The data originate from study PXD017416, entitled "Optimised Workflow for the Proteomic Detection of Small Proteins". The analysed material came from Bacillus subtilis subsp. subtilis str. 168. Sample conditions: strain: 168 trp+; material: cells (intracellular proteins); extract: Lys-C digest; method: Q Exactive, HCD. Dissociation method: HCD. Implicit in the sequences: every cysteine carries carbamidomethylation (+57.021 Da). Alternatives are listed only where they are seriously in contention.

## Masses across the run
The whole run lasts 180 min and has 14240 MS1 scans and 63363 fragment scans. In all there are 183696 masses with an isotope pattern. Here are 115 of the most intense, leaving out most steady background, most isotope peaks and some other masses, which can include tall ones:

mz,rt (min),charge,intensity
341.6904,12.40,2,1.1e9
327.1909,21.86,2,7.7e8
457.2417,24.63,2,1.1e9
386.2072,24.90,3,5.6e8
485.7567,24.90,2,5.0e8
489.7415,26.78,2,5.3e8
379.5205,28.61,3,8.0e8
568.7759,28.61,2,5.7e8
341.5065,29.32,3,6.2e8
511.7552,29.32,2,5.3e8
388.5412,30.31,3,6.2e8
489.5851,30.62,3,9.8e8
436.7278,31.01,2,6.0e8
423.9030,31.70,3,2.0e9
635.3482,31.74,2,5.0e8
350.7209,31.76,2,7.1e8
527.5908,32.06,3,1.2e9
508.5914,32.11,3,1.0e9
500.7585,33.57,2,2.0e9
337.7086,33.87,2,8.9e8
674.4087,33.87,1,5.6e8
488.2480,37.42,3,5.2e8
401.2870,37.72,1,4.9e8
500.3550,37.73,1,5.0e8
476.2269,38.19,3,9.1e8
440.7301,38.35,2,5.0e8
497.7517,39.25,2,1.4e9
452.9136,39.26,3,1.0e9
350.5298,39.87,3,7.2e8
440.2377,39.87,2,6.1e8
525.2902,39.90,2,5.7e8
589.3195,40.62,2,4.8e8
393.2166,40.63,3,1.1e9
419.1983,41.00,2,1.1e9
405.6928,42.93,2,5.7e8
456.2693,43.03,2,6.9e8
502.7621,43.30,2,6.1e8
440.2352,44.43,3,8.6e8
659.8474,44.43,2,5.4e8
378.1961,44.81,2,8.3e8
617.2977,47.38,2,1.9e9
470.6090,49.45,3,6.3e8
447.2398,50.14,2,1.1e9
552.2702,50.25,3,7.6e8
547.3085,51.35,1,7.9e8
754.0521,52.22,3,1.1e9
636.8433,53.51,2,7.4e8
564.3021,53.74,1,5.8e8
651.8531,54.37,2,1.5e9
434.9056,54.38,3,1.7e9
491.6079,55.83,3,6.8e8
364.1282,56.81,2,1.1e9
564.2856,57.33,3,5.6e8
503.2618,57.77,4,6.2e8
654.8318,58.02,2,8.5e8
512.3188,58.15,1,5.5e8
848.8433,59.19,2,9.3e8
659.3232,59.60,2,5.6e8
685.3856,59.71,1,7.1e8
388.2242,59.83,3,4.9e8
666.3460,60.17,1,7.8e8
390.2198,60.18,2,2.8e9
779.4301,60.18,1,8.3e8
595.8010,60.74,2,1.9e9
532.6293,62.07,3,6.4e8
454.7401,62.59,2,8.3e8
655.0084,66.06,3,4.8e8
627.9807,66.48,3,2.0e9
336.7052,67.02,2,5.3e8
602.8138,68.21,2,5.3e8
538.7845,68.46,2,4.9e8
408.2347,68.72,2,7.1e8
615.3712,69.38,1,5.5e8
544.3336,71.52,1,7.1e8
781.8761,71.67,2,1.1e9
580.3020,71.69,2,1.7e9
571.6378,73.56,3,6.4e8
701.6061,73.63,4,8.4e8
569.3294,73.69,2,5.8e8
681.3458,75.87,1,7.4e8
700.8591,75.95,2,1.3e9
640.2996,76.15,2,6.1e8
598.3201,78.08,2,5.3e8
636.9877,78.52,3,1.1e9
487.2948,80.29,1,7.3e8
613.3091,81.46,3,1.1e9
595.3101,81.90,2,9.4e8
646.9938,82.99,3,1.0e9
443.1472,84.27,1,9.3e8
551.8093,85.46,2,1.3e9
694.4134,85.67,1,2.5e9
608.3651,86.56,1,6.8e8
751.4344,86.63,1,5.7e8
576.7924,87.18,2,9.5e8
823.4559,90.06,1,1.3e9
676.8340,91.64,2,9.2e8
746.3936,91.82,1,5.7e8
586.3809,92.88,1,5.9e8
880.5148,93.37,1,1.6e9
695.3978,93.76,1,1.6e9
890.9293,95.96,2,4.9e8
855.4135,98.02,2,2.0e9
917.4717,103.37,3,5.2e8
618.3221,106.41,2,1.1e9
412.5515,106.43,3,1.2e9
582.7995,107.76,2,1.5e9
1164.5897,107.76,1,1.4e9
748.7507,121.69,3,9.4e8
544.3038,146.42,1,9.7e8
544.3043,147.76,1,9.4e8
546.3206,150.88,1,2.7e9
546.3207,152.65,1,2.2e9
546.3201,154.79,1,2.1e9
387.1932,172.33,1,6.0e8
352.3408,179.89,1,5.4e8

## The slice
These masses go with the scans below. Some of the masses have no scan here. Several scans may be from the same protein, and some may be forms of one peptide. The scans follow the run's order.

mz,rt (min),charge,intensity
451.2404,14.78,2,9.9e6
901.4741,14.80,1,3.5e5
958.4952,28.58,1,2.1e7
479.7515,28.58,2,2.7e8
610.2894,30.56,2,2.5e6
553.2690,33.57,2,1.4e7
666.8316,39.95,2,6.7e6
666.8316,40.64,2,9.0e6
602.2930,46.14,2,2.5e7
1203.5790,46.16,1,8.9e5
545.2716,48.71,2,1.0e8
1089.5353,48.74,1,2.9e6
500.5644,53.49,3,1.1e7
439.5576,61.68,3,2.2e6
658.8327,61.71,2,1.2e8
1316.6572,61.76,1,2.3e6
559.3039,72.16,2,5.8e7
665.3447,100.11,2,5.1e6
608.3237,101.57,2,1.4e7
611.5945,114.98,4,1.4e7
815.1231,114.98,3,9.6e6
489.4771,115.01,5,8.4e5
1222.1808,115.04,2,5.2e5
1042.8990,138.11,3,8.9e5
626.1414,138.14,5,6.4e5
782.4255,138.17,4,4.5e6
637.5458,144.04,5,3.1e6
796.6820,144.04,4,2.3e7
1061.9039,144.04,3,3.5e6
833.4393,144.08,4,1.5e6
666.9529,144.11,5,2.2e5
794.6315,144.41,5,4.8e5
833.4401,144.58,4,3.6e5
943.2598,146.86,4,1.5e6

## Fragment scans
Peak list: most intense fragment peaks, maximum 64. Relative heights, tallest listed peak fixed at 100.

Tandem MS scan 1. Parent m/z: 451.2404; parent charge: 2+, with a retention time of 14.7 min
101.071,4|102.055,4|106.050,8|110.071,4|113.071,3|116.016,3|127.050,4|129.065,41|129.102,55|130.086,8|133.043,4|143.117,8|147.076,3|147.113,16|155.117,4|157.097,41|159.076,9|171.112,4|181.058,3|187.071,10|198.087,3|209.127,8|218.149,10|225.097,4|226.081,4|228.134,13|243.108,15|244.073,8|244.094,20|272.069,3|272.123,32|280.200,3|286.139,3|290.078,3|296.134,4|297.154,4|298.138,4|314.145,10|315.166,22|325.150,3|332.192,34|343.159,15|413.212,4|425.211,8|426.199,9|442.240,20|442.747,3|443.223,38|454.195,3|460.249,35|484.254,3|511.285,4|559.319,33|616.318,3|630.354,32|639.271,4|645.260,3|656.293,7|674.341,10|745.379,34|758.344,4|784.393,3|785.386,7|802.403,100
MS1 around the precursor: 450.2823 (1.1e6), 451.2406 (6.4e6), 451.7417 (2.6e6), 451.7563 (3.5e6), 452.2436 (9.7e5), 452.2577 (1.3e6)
Annotated peaks: 147.113 (y1), 218.149 (y2), 332.192 (y3), 460.249 (y4), 559.319 (y5), 630.354 (y6), 745.379 (y7), 802.403 (y8), 157.097 (b2), 272.123 (b3), 343.159 (b4), 130.086 (y1-NH3), 315.166 (y3-NH3), 442.240 (y4-H2O), 443.223 (y4-NH3), 784.393 (y8-H2O), 325.150 (b4-H2O), 129.102 (a2), 143.117 (internal-AV-CO), 159.076 (internal-DA-CO), 171.112 (internal-AV), 187.071 (internal-DA), 228.134 (internal-VQ), 243.108 (internal-QN), 286.139 (internal-DAV), 314.145 (internal-QNA), 413.212 (internal-AVQN), 101.071 (imm Q)
Top hit: VGDAVQNAK [99%]

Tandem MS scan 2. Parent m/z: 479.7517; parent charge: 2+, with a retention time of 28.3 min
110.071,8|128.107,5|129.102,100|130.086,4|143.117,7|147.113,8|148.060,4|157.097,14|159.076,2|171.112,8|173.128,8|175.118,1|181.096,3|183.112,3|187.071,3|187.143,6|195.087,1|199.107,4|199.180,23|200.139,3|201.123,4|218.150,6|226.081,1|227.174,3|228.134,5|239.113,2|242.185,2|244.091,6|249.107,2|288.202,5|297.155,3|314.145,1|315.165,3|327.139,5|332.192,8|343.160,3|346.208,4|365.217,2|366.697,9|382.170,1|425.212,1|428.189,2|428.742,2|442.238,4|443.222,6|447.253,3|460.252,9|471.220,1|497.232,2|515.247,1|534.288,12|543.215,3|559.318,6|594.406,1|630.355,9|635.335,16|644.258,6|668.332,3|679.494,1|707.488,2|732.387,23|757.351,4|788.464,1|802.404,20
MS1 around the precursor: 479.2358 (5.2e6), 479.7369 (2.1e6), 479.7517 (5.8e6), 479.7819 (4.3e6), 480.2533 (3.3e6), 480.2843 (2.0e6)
Against scan 1, the neutral mass is about 57.02 Da heavier. The peaks in common include that scan's y1, y2, y3, y4, y5, y6 and y8.
Annotated peaks: 147.113 (y1), 218.150 (y2), 332.192 (y3), 460.252 (y4), 559.318 (y5), 630.355 (y6), 802.404 (y8), 157.097 (b2), 130.086 (y1-NH3), 200.139 (y2-H2O), 201.123 (y2-NH3), 315.165 (y3-NH3), 443.222 (y4-NH3), 442.238 (y9-H2O 2+), 382.170 (b5-H2O), 129.102 (a2), 143.117 (internal-AV-CO), 159.076 (internal-DA-CO), 171.112 (internal-AV), 187.071 (internal-DA), 228.134 (internal-VQ), 244.091 (internal-GDA), 314.145 (internal-QNA), 343.160 (internal-VGDA)
Top hit: GVGDAVQNAK [99%]

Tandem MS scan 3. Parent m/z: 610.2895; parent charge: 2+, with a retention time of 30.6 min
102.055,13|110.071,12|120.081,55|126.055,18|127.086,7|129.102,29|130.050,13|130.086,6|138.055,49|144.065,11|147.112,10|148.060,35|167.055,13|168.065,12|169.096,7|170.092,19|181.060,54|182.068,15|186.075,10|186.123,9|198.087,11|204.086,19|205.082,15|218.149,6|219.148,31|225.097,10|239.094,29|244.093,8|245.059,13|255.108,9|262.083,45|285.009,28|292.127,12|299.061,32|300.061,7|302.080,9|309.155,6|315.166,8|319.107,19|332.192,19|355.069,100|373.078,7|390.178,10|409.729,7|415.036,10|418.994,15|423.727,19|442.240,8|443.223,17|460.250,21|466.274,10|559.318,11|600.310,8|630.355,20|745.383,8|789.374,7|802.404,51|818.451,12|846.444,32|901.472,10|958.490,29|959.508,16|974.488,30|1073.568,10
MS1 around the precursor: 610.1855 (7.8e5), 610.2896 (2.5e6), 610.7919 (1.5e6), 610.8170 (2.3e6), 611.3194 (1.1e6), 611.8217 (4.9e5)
Compared with scan 2, the neutral mass is about 261.08 Da heavier. Shared peaks include that scan's y1, y2, y3, y4, y5, y6 and y8.
Annotated peaks: 147.112 (y1), 218.149 (y2), 332.192 (y3), 460.250 (y4), 559.318 (y5), 630.355 (y6), 745.383 (y7), 802.404 (y8), 901.472 (y9), 958.490 (y10), 262.083 (b2), 319.107 (b3), 129.102 (y1-H2O), 130.086 (y1-NH3), 315.166 (y3-NH3), 442.240 (y4-H2O), 443.223 (y4-NH3), 198.087 (b2-CH4SO), 245.059 (b2-NH3), 255.108 (b3-CH4SO), 302.080 (b3-NH3), 244.093 (internal-GDA)
Top hit: NM[Oxidation]GVGDAVQNAK [99%]

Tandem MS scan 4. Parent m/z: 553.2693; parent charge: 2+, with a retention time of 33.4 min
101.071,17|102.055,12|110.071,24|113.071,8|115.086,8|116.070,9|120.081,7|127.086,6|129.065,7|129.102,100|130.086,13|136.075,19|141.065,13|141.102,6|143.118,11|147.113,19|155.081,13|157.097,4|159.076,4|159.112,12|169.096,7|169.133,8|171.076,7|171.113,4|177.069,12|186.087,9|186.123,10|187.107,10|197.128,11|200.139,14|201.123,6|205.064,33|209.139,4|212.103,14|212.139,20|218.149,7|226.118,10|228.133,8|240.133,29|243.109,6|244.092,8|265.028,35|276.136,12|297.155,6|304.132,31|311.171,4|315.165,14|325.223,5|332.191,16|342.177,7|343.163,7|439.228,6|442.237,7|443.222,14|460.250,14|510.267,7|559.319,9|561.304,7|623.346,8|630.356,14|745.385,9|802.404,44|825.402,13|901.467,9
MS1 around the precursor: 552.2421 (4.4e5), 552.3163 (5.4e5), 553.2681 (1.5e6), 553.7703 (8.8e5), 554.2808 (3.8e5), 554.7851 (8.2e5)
Compared with scan 3, the neutral mass is about 114.04 Da lighter. The peaks in common include that scan's y2, y3, y4, y5, y6, y7, y8 and y9. Moved by the same mass: that scan's b3 to 205.064 (b2 here).
Annotated peaks: 147.113 (y1), 218.149 (y2), 332.191 (y3), 460.250 (y4), 559.319 (y5), 630.356 (y6), 745.385 (y7), 802.404 (y8), 901.467 (y9), 205.064 (b2), 304.132 (b3), 129.102 (y1-H2O), 130.086 (y1-NH3), 200.139 (y2-H2O), 201.123 (y2-NH3), 315.165 (y3-NH3), 443.222 (y4-NH3), 442.237 (y9-H2O 2+), 141.065 (b2-CH4SO), 240.133 (b3-CH4SO), 297.155 (b4-CH4SO), 177.069 (a2), 276.136 (a3), 244.092 (internal-GDA), 342.177 (internal-VQN), 343.163 (internal-VGDA), 101.071 (imm Q)
Top hit: M[Oxidation]GVGDAVQNAK [99%]

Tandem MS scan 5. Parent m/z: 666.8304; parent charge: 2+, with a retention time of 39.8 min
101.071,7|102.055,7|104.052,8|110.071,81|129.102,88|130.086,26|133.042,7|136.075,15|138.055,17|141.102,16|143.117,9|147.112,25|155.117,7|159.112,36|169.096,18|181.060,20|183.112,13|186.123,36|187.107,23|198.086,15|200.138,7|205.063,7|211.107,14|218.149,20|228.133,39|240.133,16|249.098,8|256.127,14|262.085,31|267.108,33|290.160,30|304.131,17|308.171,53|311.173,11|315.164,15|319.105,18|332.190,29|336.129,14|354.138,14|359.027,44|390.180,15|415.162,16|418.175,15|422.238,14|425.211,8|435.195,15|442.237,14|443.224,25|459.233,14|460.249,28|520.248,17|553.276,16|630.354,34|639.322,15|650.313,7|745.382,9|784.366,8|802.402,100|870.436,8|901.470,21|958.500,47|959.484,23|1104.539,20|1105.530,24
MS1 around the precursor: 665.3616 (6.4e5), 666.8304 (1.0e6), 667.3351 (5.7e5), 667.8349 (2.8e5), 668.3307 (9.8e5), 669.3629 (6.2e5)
Compared with scan 3, this peptide measures about 113.08 Da heavier. The peaks in common include that scan's y2, y3, y4, y6, y7, y8, y9 and y10.
Annotated peaks: 147.112 (y1), 218.149 (y2), 332.190 (y3), 460.249 (y4), 630.354 (y6), 745.382 (y7), 802.402 (y8), 901.470 (y9), 958.500 (y10), 1105.530 (y11), 228.133 (b2), 129.102 (y1-H2O), 130.086 (y1-NH3), 315.164 (y3-NH3), 443.224 (y4-NH3), 442.237 (y9-H2O 2+), 211.107 (b2-NH3), 415.162 (b4-NH3), 200.138 (a2), 304.131 (internal-M[Oxidation]GV), 319.105 (internal-NM[Oxidation]G), 418.175 (internal-NM[Oxidation]GV), 101.071 (imm Q), 104.052 (imm M)
Top hit: INM[Oxidation]GVGDAVQNAK [99%]

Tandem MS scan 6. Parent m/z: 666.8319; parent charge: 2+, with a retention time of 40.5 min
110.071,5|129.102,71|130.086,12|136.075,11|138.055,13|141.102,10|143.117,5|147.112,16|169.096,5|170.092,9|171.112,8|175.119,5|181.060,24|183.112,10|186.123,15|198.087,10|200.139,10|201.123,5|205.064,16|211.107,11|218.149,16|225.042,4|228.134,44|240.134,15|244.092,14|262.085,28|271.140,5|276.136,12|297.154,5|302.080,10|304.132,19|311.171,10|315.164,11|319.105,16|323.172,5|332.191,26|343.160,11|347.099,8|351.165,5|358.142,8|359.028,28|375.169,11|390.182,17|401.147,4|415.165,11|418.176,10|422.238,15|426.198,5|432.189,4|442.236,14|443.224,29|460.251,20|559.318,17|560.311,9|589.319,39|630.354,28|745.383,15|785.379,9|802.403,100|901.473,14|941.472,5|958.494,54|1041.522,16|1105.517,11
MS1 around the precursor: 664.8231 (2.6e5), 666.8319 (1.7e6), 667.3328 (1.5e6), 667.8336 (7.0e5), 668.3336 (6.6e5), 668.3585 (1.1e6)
The same precursor as scan 5. Recurring here: that scan's y3, y4, y6, y7, y8, y9, y10 and y11.
Annotated peaks: 147.112 (y1), 218.149 (y2), 332.191 (y3), 460.251 (y4), 559.318 (y5), 630.354 (y6), 745.383 (y7), 802.403 (y8), 901.473 (y9), 958.494 (y10), 1105.517 (y11), 228.134 (b2), 375.169 (b3), 432.189 (b4), 129.102 (y1-H2O), 130.086 (y1-NH3), 201.123 (y2-NH3), 315.164 (y3-NH3), 443.224 (y4-NH3), 785.379 (y8-NH3), 442.236 (y9-H2O 2+), 941.472 (y10-NH3), 211.107 (b2-NH3), 311.171 (b3-CH4SO), 358.142 (b3-NH3), 415.165 (b4-NH3), 200.139 (a2), 143.117 (internal-AV-CO), 171.112 (internal-AV), 205.064 (internal-M[Oxidation]G), 244.092 (internal-GDA), 262.085 (internal-NM[Oxidation]), 304.132 (internal-M[Oxidation]GV), 319.105 (internal-NM[Oxidation]G), 343.160 (internal-VGDA), 418.176 (internal-NM[Oxidation]GV)
Top hit: INM[Oxidation]GVGDAVQNAK [99%]

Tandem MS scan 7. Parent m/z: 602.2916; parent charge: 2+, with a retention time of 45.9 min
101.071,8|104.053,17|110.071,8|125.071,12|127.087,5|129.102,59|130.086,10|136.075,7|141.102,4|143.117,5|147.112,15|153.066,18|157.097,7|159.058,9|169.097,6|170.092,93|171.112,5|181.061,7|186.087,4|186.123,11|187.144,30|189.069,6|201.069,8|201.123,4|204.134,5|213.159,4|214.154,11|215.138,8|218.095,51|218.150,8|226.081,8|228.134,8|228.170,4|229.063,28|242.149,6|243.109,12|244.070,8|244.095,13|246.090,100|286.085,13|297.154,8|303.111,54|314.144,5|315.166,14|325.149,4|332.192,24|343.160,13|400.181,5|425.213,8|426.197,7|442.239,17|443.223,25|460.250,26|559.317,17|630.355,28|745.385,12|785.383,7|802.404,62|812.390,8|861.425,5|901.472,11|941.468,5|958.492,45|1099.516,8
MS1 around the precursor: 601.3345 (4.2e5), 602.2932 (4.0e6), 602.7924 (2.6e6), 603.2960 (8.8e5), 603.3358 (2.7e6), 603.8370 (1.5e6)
Against scan 3, the neutral mass is about 16.00 Da lighter. Recurring here: scan 3's y3, y4, y5, y6, y7, y8, y9 and y10. Shifted by that mass: scan 3's b2 to 246.090, b3 to 303.111.
Annotated peaks: 147.112 (y1), 218.150 (y2), 332.192 (y3), 460.250 (y4), 559.317 (y5), 630.355 (y6), 745.385 (y7), 802.404 (y8), 901.472 (y9), 958.492 (y10), 246.090 (b2), 303.111 (b3), 129.102 (y1-H2O), 130.086 (y1-NH3), 201.123 (y2-NH3), 315.166 (y3-NH3), 443.223 (y4-NH3), 785.383 (y8-NH3), 442.239 (y9-H2O 2+), 941.468 (y10-NH3), 229.063 (b2-NH3), 286.085 (b3-NH3), 218.095 (a2), 143.117 (internal-AV-CO), 157.097 (internal-GV), 171.112 (internal-AV), 186.087 (internal-NA), 189.069 (internal-MG), 228.134 (internal-VQ), 243.109 (internal-QN), 314.144 (internal-QNA), 343.160 (internal-VGDA), 101.071 (imm Q), 104.053 (imm M)
Top hit: NMGVGDAVQNAK [99%]

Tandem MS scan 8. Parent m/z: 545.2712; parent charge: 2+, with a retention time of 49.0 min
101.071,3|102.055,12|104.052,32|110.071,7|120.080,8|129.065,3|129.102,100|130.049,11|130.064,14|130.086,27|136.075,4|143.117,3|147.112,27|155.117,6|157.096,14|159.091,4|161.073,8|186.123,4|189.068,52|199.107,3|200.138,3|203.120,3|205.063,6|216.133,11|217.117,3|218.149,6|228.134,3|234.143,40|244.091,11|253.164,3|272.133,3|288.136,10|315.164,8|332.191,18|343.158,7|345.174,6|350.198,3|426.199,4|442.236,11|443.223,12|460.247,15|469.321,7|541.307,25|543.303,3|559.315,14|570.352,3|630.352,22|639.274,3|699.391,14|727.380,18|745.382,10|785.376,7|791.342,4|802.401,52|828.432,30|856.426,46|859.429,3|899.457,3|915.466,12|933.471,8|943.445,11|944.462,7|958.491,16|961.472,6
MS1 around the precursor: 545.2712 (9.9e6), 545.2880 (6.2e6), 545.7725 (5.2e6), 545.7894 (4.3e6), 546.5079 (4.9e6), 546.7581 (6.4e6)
Relative to scan 4, this peptide measures about 16.00 Da lighter. Recurring here: scan 4's y1, y2, y3, y4, y5, y6, y7 and y8. Moved by the same mass: scan 4's b2 to 189.068, b3 to 288.136.
Annotated peaks: 147.112 (y1), 218.149 (y2), 332.191 (y3), 460.247 (y4), 559.315 (y5), 630.352 (y6), 745.382 (y7), 802.401 (y8), 958.491 (y10), 189.068 (b2), 288.136 (b3), 129.102 (y1-H2O), 130.086 (y1-NH3), 200.138 (y2-H2O), 315.164 (y3-NH3), 443.223 (y4-NH3), 785.376 (y8-NH3), 442.236 (y9-H2O 2+), 161.073 (a2), 157.096 (internal-GV), 228.134 (internal-VQ), 244.091 (internal-GDA), 343.158 (internal-VGDA), 101.071 (imm Q), 104.052 (imm M)
Top hit: MGVGDAVQNAK [99%]

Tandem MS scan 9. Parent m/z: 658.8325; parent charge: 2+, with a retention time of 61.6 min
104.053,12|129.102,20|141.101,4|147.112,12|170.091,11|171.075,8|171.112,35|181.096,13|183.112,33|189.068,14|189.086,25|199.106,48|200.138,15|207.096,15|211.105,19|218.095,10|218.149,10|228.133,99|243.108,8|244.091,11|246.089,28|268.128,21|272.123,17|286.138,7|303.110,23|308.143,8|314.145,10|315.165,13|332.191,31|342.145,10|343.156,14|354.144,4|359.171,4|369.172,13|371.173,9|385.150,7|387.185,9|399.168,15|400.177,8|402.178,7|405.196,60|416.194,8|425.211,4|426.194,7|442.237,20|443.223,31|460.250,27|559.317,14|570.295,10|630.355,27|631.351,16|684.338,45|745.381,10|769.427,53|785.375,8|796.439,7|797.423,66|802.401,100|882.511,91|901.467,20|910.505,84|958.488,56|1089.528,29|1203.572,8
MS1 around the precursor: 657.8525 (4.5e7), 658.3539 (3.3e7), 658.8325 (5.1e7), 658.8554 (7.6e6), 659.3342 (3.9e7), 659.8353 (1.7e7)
Compared with scan 5, the neutral mass is about 16.00 Da lighter. Recurring here: that scan's y2, y3, y4, y6, y7, y8, y9 and y10. Moved by the same mass: scan 5's y11 to 1089.528.
Annotated peaks: 147.112 (y1), 218.149 (y2), 332.191 (y3), 460.250 (y4), 559.317 (y5), 630.355 (y6), 745.381 (y7), 802.401 (y8), 901.467 (y9), 958.488 (y10), 1089.528 (y11), 1203.572 (y12), 228.133 (b2), 359.171 (b3), 416.194 (b4), 129.102 (y1-H2O), 315.165 (y3-NH3), 443.223 (y4-NH3), 785.375 (y8-NH3), 442.237 (y9-H2O 2+), 211.105 (b2-NH3), 342.145 (b3-NH3), 399.168 (b4-NH3), 200.138 (a2), 171.112 (internal-AV), 189.068 (internal-MG), 218.095 (internal-NM-CO), 243.108 (internal-QN), 244.091 (internal-GDA), 246.089 (internal-NM), 272.123 (internal-VGD), 286.138 (internal-DAV), 303.110 (internal-NMG), 314.145 (internal-QNA), 402.178 (internal-NMGV), 104.053 (imm M)
Top hit: INMGVGDAVQNAK [99%]

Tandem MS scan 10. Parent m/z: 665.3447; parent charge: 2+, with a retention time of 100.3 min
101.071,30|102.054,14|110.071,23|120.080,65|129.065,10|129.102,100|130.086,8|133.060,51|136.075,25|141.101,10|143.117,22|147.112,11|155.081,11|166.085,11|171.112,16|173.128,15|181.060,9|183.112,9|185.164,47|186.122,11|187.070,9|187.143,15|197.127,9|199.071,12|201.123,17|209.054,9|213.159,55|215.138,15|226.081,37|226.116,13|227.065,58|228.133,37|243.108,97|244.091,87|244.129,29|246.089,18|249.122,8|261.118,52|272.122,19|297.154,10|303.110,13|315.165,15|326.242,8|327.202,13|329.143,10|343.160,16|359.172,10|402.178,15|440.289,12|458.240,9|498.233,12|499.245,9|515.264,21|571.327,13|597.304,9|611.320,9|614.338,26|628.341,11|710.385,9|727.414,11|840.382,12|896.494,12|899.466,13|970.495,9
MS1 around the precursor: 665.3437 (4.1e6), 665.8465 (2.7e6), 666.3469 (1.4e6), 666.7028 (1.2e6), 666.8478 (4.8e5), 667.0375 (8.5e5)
Annotated peaks: 133.060 (y1), 261.118 (y2), 213.159 (b2), 326.242 (b3), 440.289 (b4), 571.327 (b5), 628.341 (b6), 727.414 (b7), 899.466 (b9), 970.495 (b10), 243.108 (y2-H2O), 244.091 (y2-NH3), 343.160 (y3-NH3), 611.320 (b6-NH3), 710.385 (b7-NH3), 185.164 (a2), 272.122 (internal-VGD), 303.110 (internal-NMG), 327.202 (internal-VIN), 329.143 (internal-GVGD), 359.172 (internal-INM), 402.178 (internal-NMGV), 458.240 (internal-VINM), 101.071 (imm Q)
Top hit: IVINMGVGDAVQN [99%]

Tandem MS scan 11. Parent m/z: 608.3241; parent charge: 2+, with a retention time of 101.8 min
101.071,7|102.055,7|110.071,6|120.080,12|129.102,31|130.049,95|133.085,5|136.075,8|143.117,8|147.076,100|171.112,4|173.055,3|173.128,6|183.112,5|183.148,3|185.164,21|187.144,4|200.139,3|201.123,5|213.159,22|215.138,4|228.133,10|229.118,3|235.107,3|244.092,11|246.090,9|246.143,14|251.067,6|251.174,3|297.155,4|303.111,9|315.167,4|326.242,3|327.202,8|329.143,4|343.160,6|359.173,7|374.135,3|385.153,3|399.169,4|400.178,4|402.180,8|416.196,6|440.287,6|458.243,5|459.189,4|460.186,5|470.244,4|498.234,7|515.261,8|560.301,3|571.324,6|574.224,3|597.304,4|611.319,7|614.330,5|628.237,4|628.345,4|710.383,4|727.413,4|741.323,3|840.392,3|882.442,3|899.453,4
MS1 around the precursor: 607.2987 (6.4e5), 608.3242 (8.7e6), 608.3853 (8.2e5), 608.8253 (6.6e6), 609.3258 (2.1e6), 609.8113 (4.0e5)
Against scan 10, the neutral mass is about 114.04 Da lighter. Shared peaks include that scan's b2, b3, b4, b5, b6, b7 and b9. Moved by the same mass: scan 10's y2 to 147.076 (y1 here).
Annotated peaks: 147.076 (y1), 246.143 (y2), 213.159 (b2), 326.242 (b3), 440.287 (b4), 571.324 (b5), 628.345 (b6), 727.413 (b7), 899.453 (b9), 130.049 (y1-NH3), 228.133 (y2-H2O), 229.118 (y2-NH3), 611.319 (b6-NH3), 710.383 (b7-NH3), 882.442 (b9-NH3), 185.164 (a2), 143.117 (internal-AV-CO), 171.112 (internal-AV), 173.055 (internal-GD), 244.092 (internal-GDA), 246.090 (internal-NM), 303.111 (internal-NMG), 327.202 (internal-VIN), 329.143 (internal-GVGD), 343.160 (internal-VGDA), 359.173 (internal-INM), 402.180 (internal-NMGV), 416.196 (internal-INMG), 458.243 (internal-VINM), 101.071 (imm Q)
Top hit: IVINMGVGDAVQ [99%]

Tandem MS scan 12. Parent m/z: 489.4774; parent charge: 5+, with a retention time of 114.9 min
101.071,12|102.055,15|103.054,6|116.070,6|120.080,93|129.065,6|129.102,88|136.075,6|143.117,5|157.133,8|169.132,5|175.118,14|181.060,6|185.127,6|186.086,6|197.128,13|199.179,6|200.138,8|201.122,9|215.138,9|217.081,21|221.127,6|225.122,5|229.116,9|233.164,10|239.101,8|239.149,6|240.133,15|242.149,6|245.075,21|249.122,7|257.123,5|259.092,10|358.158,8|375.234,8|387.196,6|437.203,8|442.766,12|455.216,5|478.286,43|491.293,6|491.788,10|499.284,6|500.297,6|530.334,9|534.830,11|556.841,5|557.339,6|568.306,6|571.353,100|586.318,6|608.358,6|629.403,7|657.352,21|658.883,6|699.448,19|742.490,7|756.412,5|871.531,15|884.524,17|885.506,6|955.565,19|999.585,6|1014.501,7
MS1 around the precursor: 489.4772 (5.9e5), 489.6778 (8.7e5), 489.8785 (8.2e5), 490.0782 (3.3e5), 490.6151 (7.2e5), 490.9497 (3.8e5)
Annotated peaks: 175.118 (y1), 375.234 (y3), 571.353 (y5), 699.448 (y6), 884.524 (y8), 442.766 (y8 2+), 955.565 (y9), 478.286 (y9 2+), 534.830 (y10 2+), 608.358 (y11 2+), 658.883 (y12 2+), 200.138 (b2), 499.284 (b5), 586.318 (b6), 657.352 (b7), 756.412 (b8), 1014.501 (b10), 568.306 (b6-H2O), 129.065 (internal-AG), 157.133 (internal-AI-CO), 169.132 (internal-PV-CO), 185.127 (internal-AI), 186.086 (internal-GQ), 197.128 (internal-PV), 201.122 (internal-VT), 215.138 (internal-LT), 221.127 (internal-TF-CO), 229.116 (internal-ID), 242.149 (internal-IAG), 249.122 (internal-TF), 257.123 (internal-AGQ), 259.092 (internal-EE), 358.158 (internal-VEE), 101.071 (imm Q), 102.055 (imm E), 120.080 (imm F)
Top hit: AKAIDSAVEELTFIAGQKPVVTR [99%]

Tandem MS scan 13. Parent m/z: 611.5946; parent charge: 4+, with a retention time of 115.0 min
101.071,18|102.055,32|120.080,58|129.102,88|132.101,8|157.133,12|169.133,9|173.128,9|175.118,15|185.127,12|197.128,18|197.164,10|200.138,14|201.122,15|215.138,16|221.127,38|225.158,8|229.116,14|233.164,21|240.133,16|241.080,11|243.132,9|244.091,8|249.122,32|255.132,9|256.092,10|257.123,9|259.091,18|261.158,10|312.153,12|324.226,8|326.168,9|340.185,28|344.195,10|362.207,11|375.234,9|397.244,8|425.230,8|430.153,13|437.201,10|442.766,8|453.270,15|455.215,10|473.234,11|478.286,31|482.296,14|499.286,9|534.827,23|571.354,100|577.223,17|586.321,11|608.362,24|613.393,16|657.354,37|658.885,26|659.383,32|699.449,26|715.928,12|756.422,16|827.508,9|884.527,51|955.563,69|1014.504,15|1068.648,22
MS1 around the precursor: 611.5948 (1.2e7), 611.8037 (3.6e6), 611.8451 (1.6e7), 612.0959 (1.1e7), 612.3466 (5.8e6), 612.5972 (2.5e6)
The same neutral mass as scan 12, at another charge and at about the same time. The peaks in common include scan 12's y6, y8, y8 2+, y9, y9 2+, y10 2+, y11 2+ and y12 2+.
Annotated peaks: 175.118 (y1), 375.234 (y3), 571.354 (y5), 699.449 (y6), 827.508 (y7), 884.527 (y8), 442.766 (y8 2+), 955.563 (y9), 478.286 (y9 2+), 1068.648 (y10), 534.827 (y10 2+), 608.362 (y11 2+), 658.885 (y12 2+), 200.138 (b2), 499.286 (b5), 586.321 (b6), 657.354 (b7), 756.422 (b8), 1014.504 (b10), 157.133 (internal-AI-CO), 169.133 (internal-PV-CO), 173.128 (internal-VT-CO), 185.127 (internal-AI), 197.128 (internal-PV), 201.122 (internal-VT), 215.138 (internal-LT), 221.127 (internal-TF-CO), 229.116 (internal-ID), 233.164 (internal-FI-CO), 241.080 (internal-EE-H2O), 243.132 (internal-EL), 249.122 (internal-TF), 257.123 (internal-AGQ), 259.091 (internal-EE), 261.158 (internal-FI), 344.195 (internal-LTF-H2O), 362.207 (internal-LTF), 397.244 (internal-PVVT), 101.071 (imm Q), 102.055 (imm E), 120.080 (imm F), 659.383 (y12 2+ iso1)
Top hit: AKAIDSAVEELTFIAGQKPVVTR [99%]

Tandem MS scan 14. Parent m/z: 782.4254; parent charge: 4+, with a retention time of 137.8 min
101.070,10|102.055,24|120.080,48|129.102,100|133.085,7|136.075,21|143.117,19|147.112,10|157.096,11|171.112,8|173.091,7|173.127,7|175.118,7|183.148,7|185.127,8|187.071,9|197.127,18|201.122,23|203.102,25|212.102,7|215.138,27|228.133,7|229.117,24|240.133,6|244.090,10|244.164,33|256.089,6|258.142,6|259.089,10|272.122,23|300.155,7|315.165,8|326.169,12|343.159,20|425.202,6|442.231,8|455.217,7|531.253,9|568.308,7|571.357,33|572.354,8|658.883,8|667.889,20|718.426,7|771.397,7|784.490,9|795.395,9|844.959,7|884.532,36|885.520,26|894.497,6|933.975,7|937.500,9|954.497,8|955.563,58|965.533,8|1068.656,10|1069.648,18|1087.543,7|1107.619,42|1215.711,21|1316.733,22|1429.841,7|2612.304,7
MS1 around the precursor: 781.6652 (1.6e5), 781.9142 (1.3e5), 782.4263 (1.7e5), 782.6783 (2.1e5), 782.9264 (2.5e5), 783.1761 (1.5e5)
Compared with scan 12, this peptide measures about 683.32 Da heavier. Recurring here: scan 12's y1, y5, y8, y9 and y12 2+.
Annotated peaks: 175.118 (y1), 571.357 (y5), 884.532 (y8), 955.563 (y9), 1068.656 (y10), 1215.711 (y11), 658.883 (y12 2+), 1429.841 (y13), 157.096 (b2), 272.122 (b3), 343.159 (b4), 442.231 (b5), 954.497 (b10), 129.102 (a2), 315.165 (a4), 240.133 (internal-SAV-H2O), 244.090 (internal-GDA), 258.142 (internal-SAV), 300.155 (internal-AID), 101.070 (imm Q), 102.055 (imm E), 120.080 (imm F)
Top hit: VGDAVQNAKAIDSAVEELTFIAGQKPVVTR [90%]

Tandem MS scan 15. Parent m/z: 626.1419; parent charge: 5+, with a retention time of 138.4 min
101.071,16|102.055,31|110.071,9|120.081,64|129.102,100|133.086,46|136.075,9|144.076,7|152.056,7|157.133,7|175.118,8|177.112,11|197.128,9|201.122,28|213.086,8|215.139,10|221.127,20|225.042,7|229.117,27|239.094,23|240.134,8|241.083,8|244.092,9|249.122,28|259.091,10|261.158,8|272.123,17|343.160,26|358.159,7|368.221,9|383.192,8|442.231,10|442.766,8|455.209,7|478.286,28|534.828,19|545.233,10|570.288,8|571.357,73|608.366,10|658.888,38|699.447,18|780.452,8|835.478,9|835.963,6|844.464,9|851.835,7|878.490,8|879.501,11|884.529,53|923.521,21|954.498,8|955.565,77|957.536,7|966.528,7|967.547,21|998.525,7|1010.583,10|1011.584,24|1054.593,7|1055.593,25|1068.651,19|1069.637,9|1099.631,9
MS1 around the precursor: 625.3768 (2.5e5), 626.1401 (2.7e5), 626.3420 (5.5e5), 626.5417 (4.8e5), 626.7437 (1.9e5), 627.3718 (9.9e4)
Same neutral mass as scan 14, at another charge. Shared peaks include scan 14's b5, b10, y1, y5, y8, y9, y10 and y12 2+.
Annotated peaks: 175.118 (y1), 571.357 (y5), 699.447 (y6), 884.529 (y8), 442.766 (y8 2+), 955.565 (y9), 478.286 (y9 2+), 1068.651 (y10), 534.828 (y10 2+), 608.366 (y11 2+), 658.888 (y12 2+), 844.464 (y15 2+), 272.123 (b3), 343.160 (b4), 442.231 (b5), 570.288 (b6), 954.498 (b10), 835.478 (y15-H2O 2+), 835.963 (y15-NH3 2+), 129.102 (a2), 197.128 (internal-PV), 201.122 (internal-VT), 215.139 (internal-LT), 221.127 (internal-TF-CO), 229.117 (internal-ID), 241.083 (internal-EE-H2O), 244.092 (internal-GDA), 249.122 (internal-TF), 259.091 (internal-EE), 261.158 (internal-FI), 358.159 (internal-VEE), 101.071 (imm Q), 102.055 (imm E), 120.081 (imm F)
Top hit: VGDAVQNAKAIDSAVEELTFIAGQKPVVTR [90%]

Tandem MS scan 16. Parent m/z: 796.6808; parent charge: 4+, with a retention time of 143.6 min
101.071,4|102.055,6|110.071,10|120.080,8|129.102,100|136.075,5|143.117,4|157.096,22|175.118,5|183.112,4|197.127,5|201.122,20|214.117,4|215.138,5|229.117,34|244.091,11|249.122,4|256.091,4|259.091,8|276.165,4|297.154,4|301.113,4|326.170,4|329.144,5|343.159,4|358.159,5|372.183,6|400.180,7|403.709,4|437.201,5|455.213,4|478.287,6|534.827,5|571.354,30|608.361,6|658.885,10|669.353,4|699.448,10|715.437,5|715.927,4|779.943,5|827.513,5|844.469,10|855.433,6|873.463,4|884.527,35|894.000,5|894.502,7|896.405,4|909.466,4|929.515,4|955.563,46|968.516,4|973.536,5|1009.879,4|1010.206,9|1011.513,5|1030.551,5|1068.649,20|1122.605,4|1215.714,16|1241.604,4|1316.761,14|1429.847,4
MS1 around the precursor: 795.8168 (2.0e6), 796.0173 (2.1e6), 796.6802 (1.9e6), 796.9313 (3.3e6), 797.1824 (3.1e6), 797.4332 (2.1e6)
Against scan 15, the neutral mass is about 57.02 Da heavier. The peaks in common include that scan's y8, y9, y9 2+, y10, y10 2+, y11 2+, y12 2+ and y15 2+. Moved by the same mass: scan 15's b3 to 329.144 (b4 here), b4 to 400.180 (b5 here), b10 to 1011.513 (b11 here).
Annotated peaks: 175.118 (y1), 276.165 (y2), 571.354 (y5), 699.448 (y6), 827.513 (y7), 884.527 (y8), 955.563 (y9), 478.287 (y9 2+), 1068.649 (y10), 534.827 (y10 2+), 1215.714 (y11), 608.361 (y11 2+), 1316.761 (y12), 658.885 (y12 2+), 1429.847 (y13), 779.943 (y14 2+), 844.469 (y15 2+), 894.000 (y16 2+), 929.515 (y17 2+), 1030.551 (y19 2+), 1122.605 (y21 2+), 1009.879 (y29 3+), 157.096 (b2), 214.117 (b3), 329.144 (b4), 400.180 (b5), 1011.513 (b11), 129.102 (a2), 372.183 (a5), 183.112 (internal-VT-H2O), 197.127 (internal-PV), 201.122 (internal-VT), 215.138 (internal-LT), 229.117 (internal-ID), 244.091 (internal-GDA), 249.122 (internal-TF), 259.091 (internal-EE), 343.159 (internal-VGDA), 358.159 (internal-VEE), 101.071 (imm Q), 102.055 (imm E), 120.080 (imm F), 894.502 (y16 2+ iso1), 1010.206 (y29 3+ iso1)
Top hit: GVGDAVQNAKAIDSAVEELTFIAGQKPVVTR [99%]

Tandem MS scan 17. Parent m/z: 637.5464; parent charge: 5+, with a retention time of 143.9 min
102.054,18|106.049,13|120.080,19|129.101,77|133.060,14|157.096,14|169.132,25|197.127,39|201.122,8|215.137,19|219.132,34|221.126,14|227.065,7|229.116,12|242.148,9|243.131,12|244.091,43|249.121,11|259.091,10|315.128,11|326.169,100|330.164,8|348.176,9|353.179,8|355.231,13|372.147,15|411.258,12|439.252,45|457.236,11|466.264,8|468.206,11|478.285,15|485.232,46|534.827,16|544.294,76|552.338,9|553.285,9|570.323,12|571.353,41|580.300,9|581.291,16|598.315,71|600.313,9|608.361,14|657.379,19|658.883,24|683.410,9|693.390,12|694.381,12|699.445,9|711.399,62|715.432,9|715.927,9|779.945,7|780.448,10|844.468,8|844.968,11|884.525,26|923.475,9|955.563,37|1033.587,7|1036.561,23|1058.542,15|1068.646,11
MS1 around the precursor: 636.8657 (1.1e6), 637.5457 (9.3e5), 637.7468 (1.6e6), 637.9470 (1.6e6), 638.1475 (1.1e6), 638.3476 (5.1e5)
Same neutral mass as scan 16, in a different charge state and at about the same time. Shared peaks include that scan's y9, y9 2+, y10, y10 2+, y11 2+, y12 2+, y14 2+ and y15 2+.
Annotated peaks: 571.353 (y5), 699.445 (y6), 884.525 (y8), 955.563 (y9), 478.285 (y9 2+), 1068.646 (y10), 534.827 (y10 2+), 608.361 (y11 2+), 658.883 (y12 2+), 715.432 (y13 2+), 779.945 (y14 2+), 844.468 (y15 2+), 157.096 (b2), 129.101 (a2), 242.148 (internal-IAG), 244.091 (internal-GDA), 102.054 (imm E), 120.080 (imm F), 780.448 (y14 2+ iso1), 844.968 (y15 2+ iso1)
Top hit: GVGDAVQNAKAIDSAVEELTFIAGQKPVVTR [90%]

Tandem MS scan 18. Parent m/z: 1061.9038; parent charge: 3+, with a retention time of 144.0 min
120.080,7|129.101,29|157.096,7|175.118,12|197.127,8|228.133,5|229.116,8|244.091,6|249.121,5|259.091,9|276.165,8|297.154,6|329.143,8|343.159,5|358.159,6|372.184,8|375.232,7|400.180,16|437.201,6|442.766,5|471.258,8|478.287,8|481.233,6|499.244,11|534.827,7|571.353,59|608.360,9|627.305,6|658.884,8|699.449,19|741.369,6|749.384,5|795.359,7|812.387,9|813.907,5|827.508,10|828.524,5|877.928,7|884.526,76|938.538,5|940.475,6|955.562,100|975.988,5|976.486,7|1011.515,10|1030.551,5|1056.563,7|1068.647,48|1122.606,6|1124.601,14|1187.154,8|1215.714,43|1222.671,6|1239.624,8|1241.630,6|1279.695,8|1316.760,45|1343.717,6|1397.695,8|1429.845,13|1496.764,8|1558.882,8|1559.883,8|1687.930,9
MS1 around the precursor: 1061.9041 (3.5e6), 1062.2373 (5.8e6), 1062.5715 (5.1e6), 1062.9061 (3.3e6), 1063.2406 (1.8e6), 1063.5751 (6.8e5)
Same neutral mass as scan 16, at another charge and at about the same time. Recurring here: scan 16's y10 2+, y11, y11 2+, y12, y12 2+, y13, y19 2+ and y21 2+.
Annotated peaks: 175.118 (y1), 276.165 (y2), 375.232 (y3), 571.353 (y5), 699.449 (y6), 827.508 (y7), 884.526 (y8), 442.766 (y8 2+), 955.562 (y9), 478.287 (y9 2+), 1068.647 (y10), 534.827 (y10 2+), 1215.714 (y11), 608.360 (y11 2+), 1316.760 (y12), 658.884 (y12 2+), 1429.845 (y13), 1558.882 (y14), 1687.930 (y15), 1030.551 (y19 2+), 1122.606 (y21 2+), 157.096 (b2), 329.143 (b4), 400.180 (b5), 499.244 (b6), 627.305 (b7), 812.387 (b9), 940.475 (b10), 1011.515 (b11), 1124.601 (b12), 1239.624 (b13), 1397.695 (b15), 1496.764 (b16), 877.928 (b18 2+), 938.538 (y9-NH3), 481.233 (b6-H2O), 795.359 (b9-NH3), 975.988 (b20-H2O 2+), 976.486 (b20-NH3 2+), 129.101 (a2), 372.184 (a5), 197.127 (internal-PV), 228.133 (internal-VQ), 229.116 (internal-ID), 244.091 (internal-GDA), 249.121 (internal-TF), 259.091 (internal-EE), 343.159 (internal-VGDA), 358.159 (internal-VEE), 120.080 (imm F), 1559.883 (y14 iso1)
Top hit: GVGDAVQNAKAIDSAVEELTFIAGQKPVVTR [99%]

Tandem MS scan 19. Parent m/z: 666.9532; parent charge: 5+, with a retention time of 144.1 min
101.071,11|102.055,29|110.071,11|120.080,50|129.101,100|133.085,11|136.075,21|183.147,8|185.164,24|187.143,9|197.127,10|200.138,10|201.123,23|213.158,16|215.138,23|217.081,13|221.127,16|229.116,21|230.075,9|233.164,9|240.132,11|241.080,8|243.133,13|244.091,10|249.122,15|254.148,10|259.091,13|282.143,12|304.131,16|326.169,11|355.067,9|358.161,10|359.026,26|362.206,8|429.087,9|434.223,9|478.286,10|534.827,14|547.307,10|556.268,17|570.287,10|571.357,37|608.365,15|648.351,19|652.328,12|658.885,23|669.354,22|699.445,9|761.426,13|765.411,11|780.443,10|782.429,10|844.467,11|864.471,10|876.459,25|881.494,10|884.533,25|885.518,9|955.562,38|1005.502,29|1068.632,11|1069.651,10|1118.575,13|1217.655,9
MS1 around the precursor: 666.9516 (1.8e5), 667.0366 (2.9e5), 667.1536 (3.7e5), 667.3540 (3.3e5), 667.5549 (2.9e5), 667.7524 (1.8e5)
Relative to scan 17, this peptide measures about 147.03 Da heavier. Recurring here: scan 17's y8, y9, y9 2+, y10, y10 2+, y11 2+, y12 2+ and y15 2+. Shifted by that mass: that scan's b2 to 304.131 (b3 here).
Annotated peaks: 571.357 (y5), 699.445 (y6), 884.533 (y8), 955.562 (y9), 478.286 (y9 2+), 1068.632 (y10), 534.827 (y10 2+), 608.365 (y11 2+), 658.885 (y12 2+), 844.467 (y15 2+), 304.131 (b3), 240.132 (b3-CH4SO), 244.091 (internal-GDA), 358.161 (internal-VEE), 362.206 (internal-LTF), 101.071 (imm Q), 102.055 (imm E), 120.080 (imm F)
Top hit: M[Oxidation]GVGDAVQNAKAIDSAVEELTFIAGQKPVVTR [90%]

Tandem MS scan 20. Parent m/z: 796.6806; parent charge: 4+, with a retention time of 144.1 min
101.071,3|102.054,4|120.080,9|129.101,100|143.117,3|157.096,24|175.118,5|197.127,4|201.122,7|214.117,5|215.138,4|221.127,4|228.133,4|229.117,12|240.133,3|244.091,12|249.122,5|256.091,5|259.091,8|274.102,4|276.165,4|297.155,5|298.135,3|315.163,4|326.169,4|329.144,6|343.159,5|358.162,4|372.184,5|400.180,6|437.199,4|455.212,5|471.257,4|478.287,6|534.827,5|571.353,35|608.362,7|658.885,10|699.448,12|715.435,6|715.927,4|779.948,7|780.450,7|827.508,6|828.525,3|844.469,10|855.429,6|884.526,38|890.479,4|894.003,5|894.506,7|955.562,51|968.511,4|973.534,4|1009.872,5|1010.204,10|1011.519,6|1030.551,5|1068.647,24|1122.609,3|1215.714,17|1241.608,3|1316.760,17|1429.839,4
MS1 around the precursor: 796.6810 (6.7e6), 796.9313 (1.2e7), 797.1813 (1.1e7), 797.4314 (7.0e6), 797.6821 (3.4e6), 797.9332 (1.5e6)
The same precursor as scan 16. Shared peaks include scan 16's y12 2+, y13, y14 2+, y15 2+, y16 2+, y19 2+, y21 2+ and y29 3+.
Annotated peaks: 175.118 (y1), 276.165 (y2), 571.353 (y5), 699.448 (y6), 827.508 (y7), 884.526 (y8), 955.562 (y9), 478.287 (y9 2+), 1068.647 (y10), 534.827 (y10 2+), 1215.714 (y11), 608.362 (y11 2+), 1316.760 (y12), 658.885 (y12 2+), 1429.839 (y13), 779.948 (y14 2+), 844.469 (y15 2+), 894.003 (y16 2+), 1030.551 (y19 2+), 1122.609 (y21 2+), 1009.872 (y29 3+), 157.096 (b2), 214.117 (b3), 329.144 (b4), 400.180 (b5), 1011.519 (b11), 129.101 (a2), 372.184 (a5), 197.127 (internal-PV), 201.122 (internal-VT), 215.138 (internal-LT), 221.127 (internal-TF-CO), 228.133 (internal-VQ), 229.117 (internal-ID), 244.091 (internal-GDA), 249.122 (internal-TF), 256.091 (internal-DSA-H2O), 259.091 (internal-EE), 274.102 (internal-DSA), 343.159 (internal-VGDA), 358.162 (internal-VEE), 101.071 (imm Q), 102.054 (imm E), 120.080 (imm F), 780.450 (y14 2+ iso1), 894.506 (y16 2+ iso1), 1010.204 (y29 3+ iso1)
Top hit: GVGDAVQNAKAIDSAVEELTFIAGQKPVVTR [99%]

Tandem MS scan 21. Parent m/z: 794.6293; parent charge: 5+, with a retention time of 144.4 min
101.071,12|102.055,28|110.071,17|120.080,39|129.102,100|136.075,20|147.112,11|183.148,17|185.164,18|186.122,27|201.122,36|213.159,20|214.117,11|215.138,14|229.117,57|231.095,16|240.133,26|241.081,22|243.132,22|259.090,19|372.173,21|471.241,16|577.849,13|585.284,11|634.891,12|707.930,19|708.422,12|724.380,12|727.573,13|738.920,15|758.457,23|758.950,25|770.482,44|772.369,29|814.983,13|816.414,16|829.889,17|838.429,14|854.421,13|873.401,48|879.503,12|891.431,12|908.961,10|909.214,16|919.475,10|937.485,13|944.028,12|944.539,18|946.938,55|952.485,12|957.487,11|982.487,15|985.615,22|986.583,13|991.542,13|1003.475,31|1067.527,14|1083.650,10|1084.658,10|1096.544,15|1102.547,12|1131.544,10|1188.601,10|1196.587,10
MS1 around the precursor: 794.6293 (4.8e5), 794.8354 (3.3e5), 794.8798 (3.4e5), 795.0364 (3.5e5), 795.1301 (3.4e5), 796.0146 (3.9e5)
Annotated peaks: 147.112 (y1), 770.482 (y7), 1083.650 (y10), 577.849 (y11 2+), 707.930 (y13 2+), 758.457 (y14 2+), 814.983 (y15 2+), 879.503 (y16 2+), 944.028 (y17 2+), 213.159 (b2), 129.102 (y1-H2O), 201.122 (y2-NH3), 1067.527 (b11-H2O), 1196.587 (b12-NH3), 185.164 (a2), 214.117 (internal-GVG), 372.173 (internal-EEL), 471.241 (internal-VEEL), 101.071 (imm Q), 102.055 (imm E), 120.080 (imm F), 1084.658 (y10 iso1)
Top hit: IVINM[Oxidation]GVGDAVQNAKAIDSAVEELTFIAGQKPVVTRAK [90%]

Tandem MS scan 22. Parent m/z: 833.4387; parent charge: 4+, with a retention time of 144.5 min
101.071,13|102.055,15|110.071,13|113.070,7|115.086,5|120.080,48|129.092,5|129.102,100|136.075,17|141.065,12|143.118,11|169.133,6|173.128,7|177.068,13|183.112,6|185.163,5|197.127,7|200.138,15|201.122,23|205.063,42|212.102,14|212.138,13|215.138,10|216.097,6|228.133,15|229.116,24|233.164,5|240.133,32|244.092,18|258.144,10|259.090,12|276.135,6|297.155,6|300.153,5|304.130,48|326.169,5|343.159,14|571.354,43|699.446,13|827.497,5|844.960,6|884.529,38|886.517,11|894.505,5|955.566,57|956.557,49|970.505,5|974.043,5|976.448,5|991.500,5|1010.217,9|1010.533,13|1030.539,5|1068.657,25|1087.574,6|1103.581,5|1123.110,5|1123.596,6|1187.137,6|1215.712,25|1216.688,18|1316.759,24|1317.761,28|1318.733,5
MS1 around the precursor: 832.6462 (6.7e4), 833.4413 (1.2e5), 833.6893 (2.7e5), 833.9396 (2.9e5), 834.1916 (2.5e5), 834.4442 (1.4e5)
The same neutral mass as scan 19, in a different charge state and at about the same time. Recurring here: that scan's b3, y5, y6, y8 and y9.
Annotated peaks: 571.354 (y5), 699.446 (y6), 827.497 (y7), 884.529 (y8), 955.566 (y9), 1068.657 (y10), 1215.712 (y11), 1316.759 (y12), 1030.539 (y19 2+), 205.063 (b2), 304.130 (b3), 141.065 (b2-CH4SO), 240.133 (b3-CH4SO), 297.155 (b4-CH4SO), 177.068 (a2), 276.135 (a3), 244.092 (internal-GDA), 258.144 (internal-SAV), 300.153 (internal-AID), 343.159 (internal-VGDA), 101.071 (imm Q), 102.055 (imm E), 120.080 (imm F), 1317.761 (y12 iso1)
Top hit: M[Oxidation]GVGDAVQNAKAIDSAVEELTFIAGQKPVVTR [90%]

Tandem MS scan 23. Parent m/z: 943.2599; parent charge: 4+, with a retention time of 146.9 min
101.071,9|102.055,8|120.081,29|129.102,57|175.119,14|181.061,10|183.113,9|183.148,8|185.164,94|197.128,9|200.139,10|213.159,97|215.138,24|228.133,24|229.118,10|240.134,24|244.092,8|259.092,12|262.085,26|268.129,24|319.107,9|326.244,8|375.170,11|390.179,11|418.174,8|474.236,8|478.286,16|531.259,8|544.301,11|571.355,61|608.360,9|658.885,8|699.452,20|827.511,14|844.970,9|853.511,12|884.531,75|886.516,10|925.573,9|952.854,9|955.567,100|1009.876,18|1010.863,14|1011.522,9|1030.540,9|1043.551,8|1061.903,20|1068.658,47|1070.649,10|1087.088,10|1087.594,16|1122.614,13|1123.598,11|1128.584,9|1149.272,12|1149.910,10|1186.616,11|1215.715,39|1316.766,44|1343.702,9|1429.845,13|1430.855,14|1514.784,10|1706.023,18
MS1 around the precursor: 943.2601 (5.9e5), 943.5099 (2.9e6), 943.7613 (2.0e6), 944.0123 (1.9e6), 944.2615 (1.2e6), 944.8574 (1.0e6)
Against scan 21, the neutral mass is about 199.10 Da lighter. The peaks in common include scan 21's b2. Moved by the same mass, divided by the ion's charge: scan 21's y10 to 884.531 (y8 here), y11 2+ to 478.286 (y9 2+ here).
Annotated peaks: 175.119 (y1), 571.355 (y5), 699.452 (y6), 827.511 (y7), 884.531 (y8), 955.567 (y9), 478.286 (y9 2+), 1068.658 (y10), 1215.715 (y11), 608.360 (y11 2+), 1316.766 (y12), 658.885 (y12 2+), 1429.845 (y13), 1030.540 (y19 2+), 1087.088 (y20 2+), 1122.614 (y21 2+), 1009.876 (y29 3+), 1061.903 (y31 3+), 1186.616 (y34 3+), 213.159 (b2), 326.244 (b3), 185.164 (a2), 197.128 (internal-PV), 200.139 (internal-AK), 215.138 (internal-LT), 228.133 (internal-IN), 229.118 (internal-ID), 244.092 (internal-GDA), 259.092 (internal-EE), 262.085 (internal-NM[Oxidation]), 319.107 (internal-NM[Oxidation]G), 375.170 (internal-INM[Oxidation]), 418.174 (internal-NM[Oxidation]GV), 474.236 (internal-VINM[Oxidation]), 101.071 (imm Q), 102.055 (imm E), 120.081 (imm F), 1087.594 (y20 2+ iso1), 1430.855 (y13 iso1)
Top hit: IVINM[Oxidation]GVGDAVQNAKAIDSAVEELTFIAGQKPVVTR [90%]

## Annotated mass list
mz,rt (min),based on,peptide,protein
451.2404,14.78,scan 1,VGDAVQNAK,rplE
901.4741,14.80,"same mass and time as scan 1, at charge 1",VGDAVQNAK,rplE
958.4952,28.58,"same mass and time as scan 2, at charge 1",GVGDAVQNAK,rplE
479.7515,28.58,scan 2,GVGDAVQNAK,rplE
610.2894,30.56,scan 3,NM[Oxidation]GVGDAVQNAK,rplE
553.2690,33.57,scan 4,M[Oxidation]GVGDAVQNAK,rplE
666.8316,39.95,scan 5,INM[Oxidation]GVGDAVQNAK,rplE
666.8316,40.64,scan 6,INM[Oxidation]GVGDAVQNAK,rplE
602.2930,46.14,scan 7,NMGVGDAVQNAK,rplE
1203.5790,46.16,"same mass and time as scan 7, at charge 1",NMGVGDAVQNAK,rplE
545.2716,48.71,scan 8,MGVGDAVQNAK,rplE
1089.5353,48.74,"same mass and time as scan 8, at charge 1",MGVGDAVQNAK,rplE
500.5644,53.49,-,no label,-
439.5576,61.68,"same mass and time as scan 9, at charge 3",INMGVGDAVQNAK,rplE
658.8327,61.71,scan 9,INMGVGDAVQNAK,rplE
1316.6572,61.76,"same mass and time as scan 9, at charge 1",INMGVGDAVQNAK,rplE
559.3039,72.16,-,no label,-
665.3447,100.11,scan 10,IVINMGVGDAVQN,rplE
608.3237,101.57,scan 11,IVINMGVGDAVQ,rplE
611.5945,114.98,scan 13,AKAIDSAVEELTFIAGQKPVVTR,rplE
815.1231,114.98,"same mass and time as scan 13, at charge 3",AKAIDSAVEELTFIAGQKPVVTR,rplE
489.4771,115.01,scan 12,AKAIDSAVEELTFIAGQKPVVTR,rplE
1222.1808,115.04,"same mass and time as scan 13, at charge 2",AKAIDSAVEELTFIAGQKPVVTR,rplE
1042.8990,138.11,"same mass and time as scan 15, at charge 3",VGDAVQNAKAIDSAVEELTFIAGQKPVVTR,rplE
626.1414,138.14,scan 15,VGDAVQNAKAIDSAVEELTFIAGQKPVVTR,rplE
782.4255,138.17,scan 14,VGDAVQNAKAIDSAVEELTFIAGQKPVVTR,rplE
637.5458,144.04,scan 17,GVGDAVQNAKAIDSAVEELTFIAGQKPVVTR,rplE
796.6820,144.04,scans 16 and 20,GVGDAVQNAKAIDSAVEELTFIAGQKPVVTR,rplE
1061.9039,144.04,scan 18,GVGDAVQNAKAIDSAVEELTFIAGQKPVVTR,rplE
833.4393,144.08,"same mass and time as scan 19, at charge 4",M[Oxidation]GVGDAVQNAKAIDSAVEELTFIAGQKPVVTR,rplE
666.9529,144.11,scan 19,M[Oxidation]GVGDAVQNAKAIDSAVEELTFIAGQKPVVTR,rplE
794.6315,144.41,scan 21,IVINM[Oxidation]GVGDAVQNAKAIDSAVEELTFIAGQKPVVTRAK,rplE
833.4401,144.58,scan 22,M[Oxidation]GVGDAVQNAKAIDSAVEELTFIAGQKPVVTR,rplE
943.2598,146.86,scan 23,IVINM[Oxidation]GVGDAVQNAKAIDSAVEELTFIAGQKPVVTR,rplE

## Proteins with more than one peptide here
- Scans 1, 2, 3, 4, 5, 6, 7, 8, 9, 10, 11, 12, 13, 14, 15, 16, 17, 18, 19, 20, 21, 22 and 23: 13 peptides of Large ribosomal subunit protein uL5 (rplE, P12877). These scans cover residues 34-71 of its 179 residues.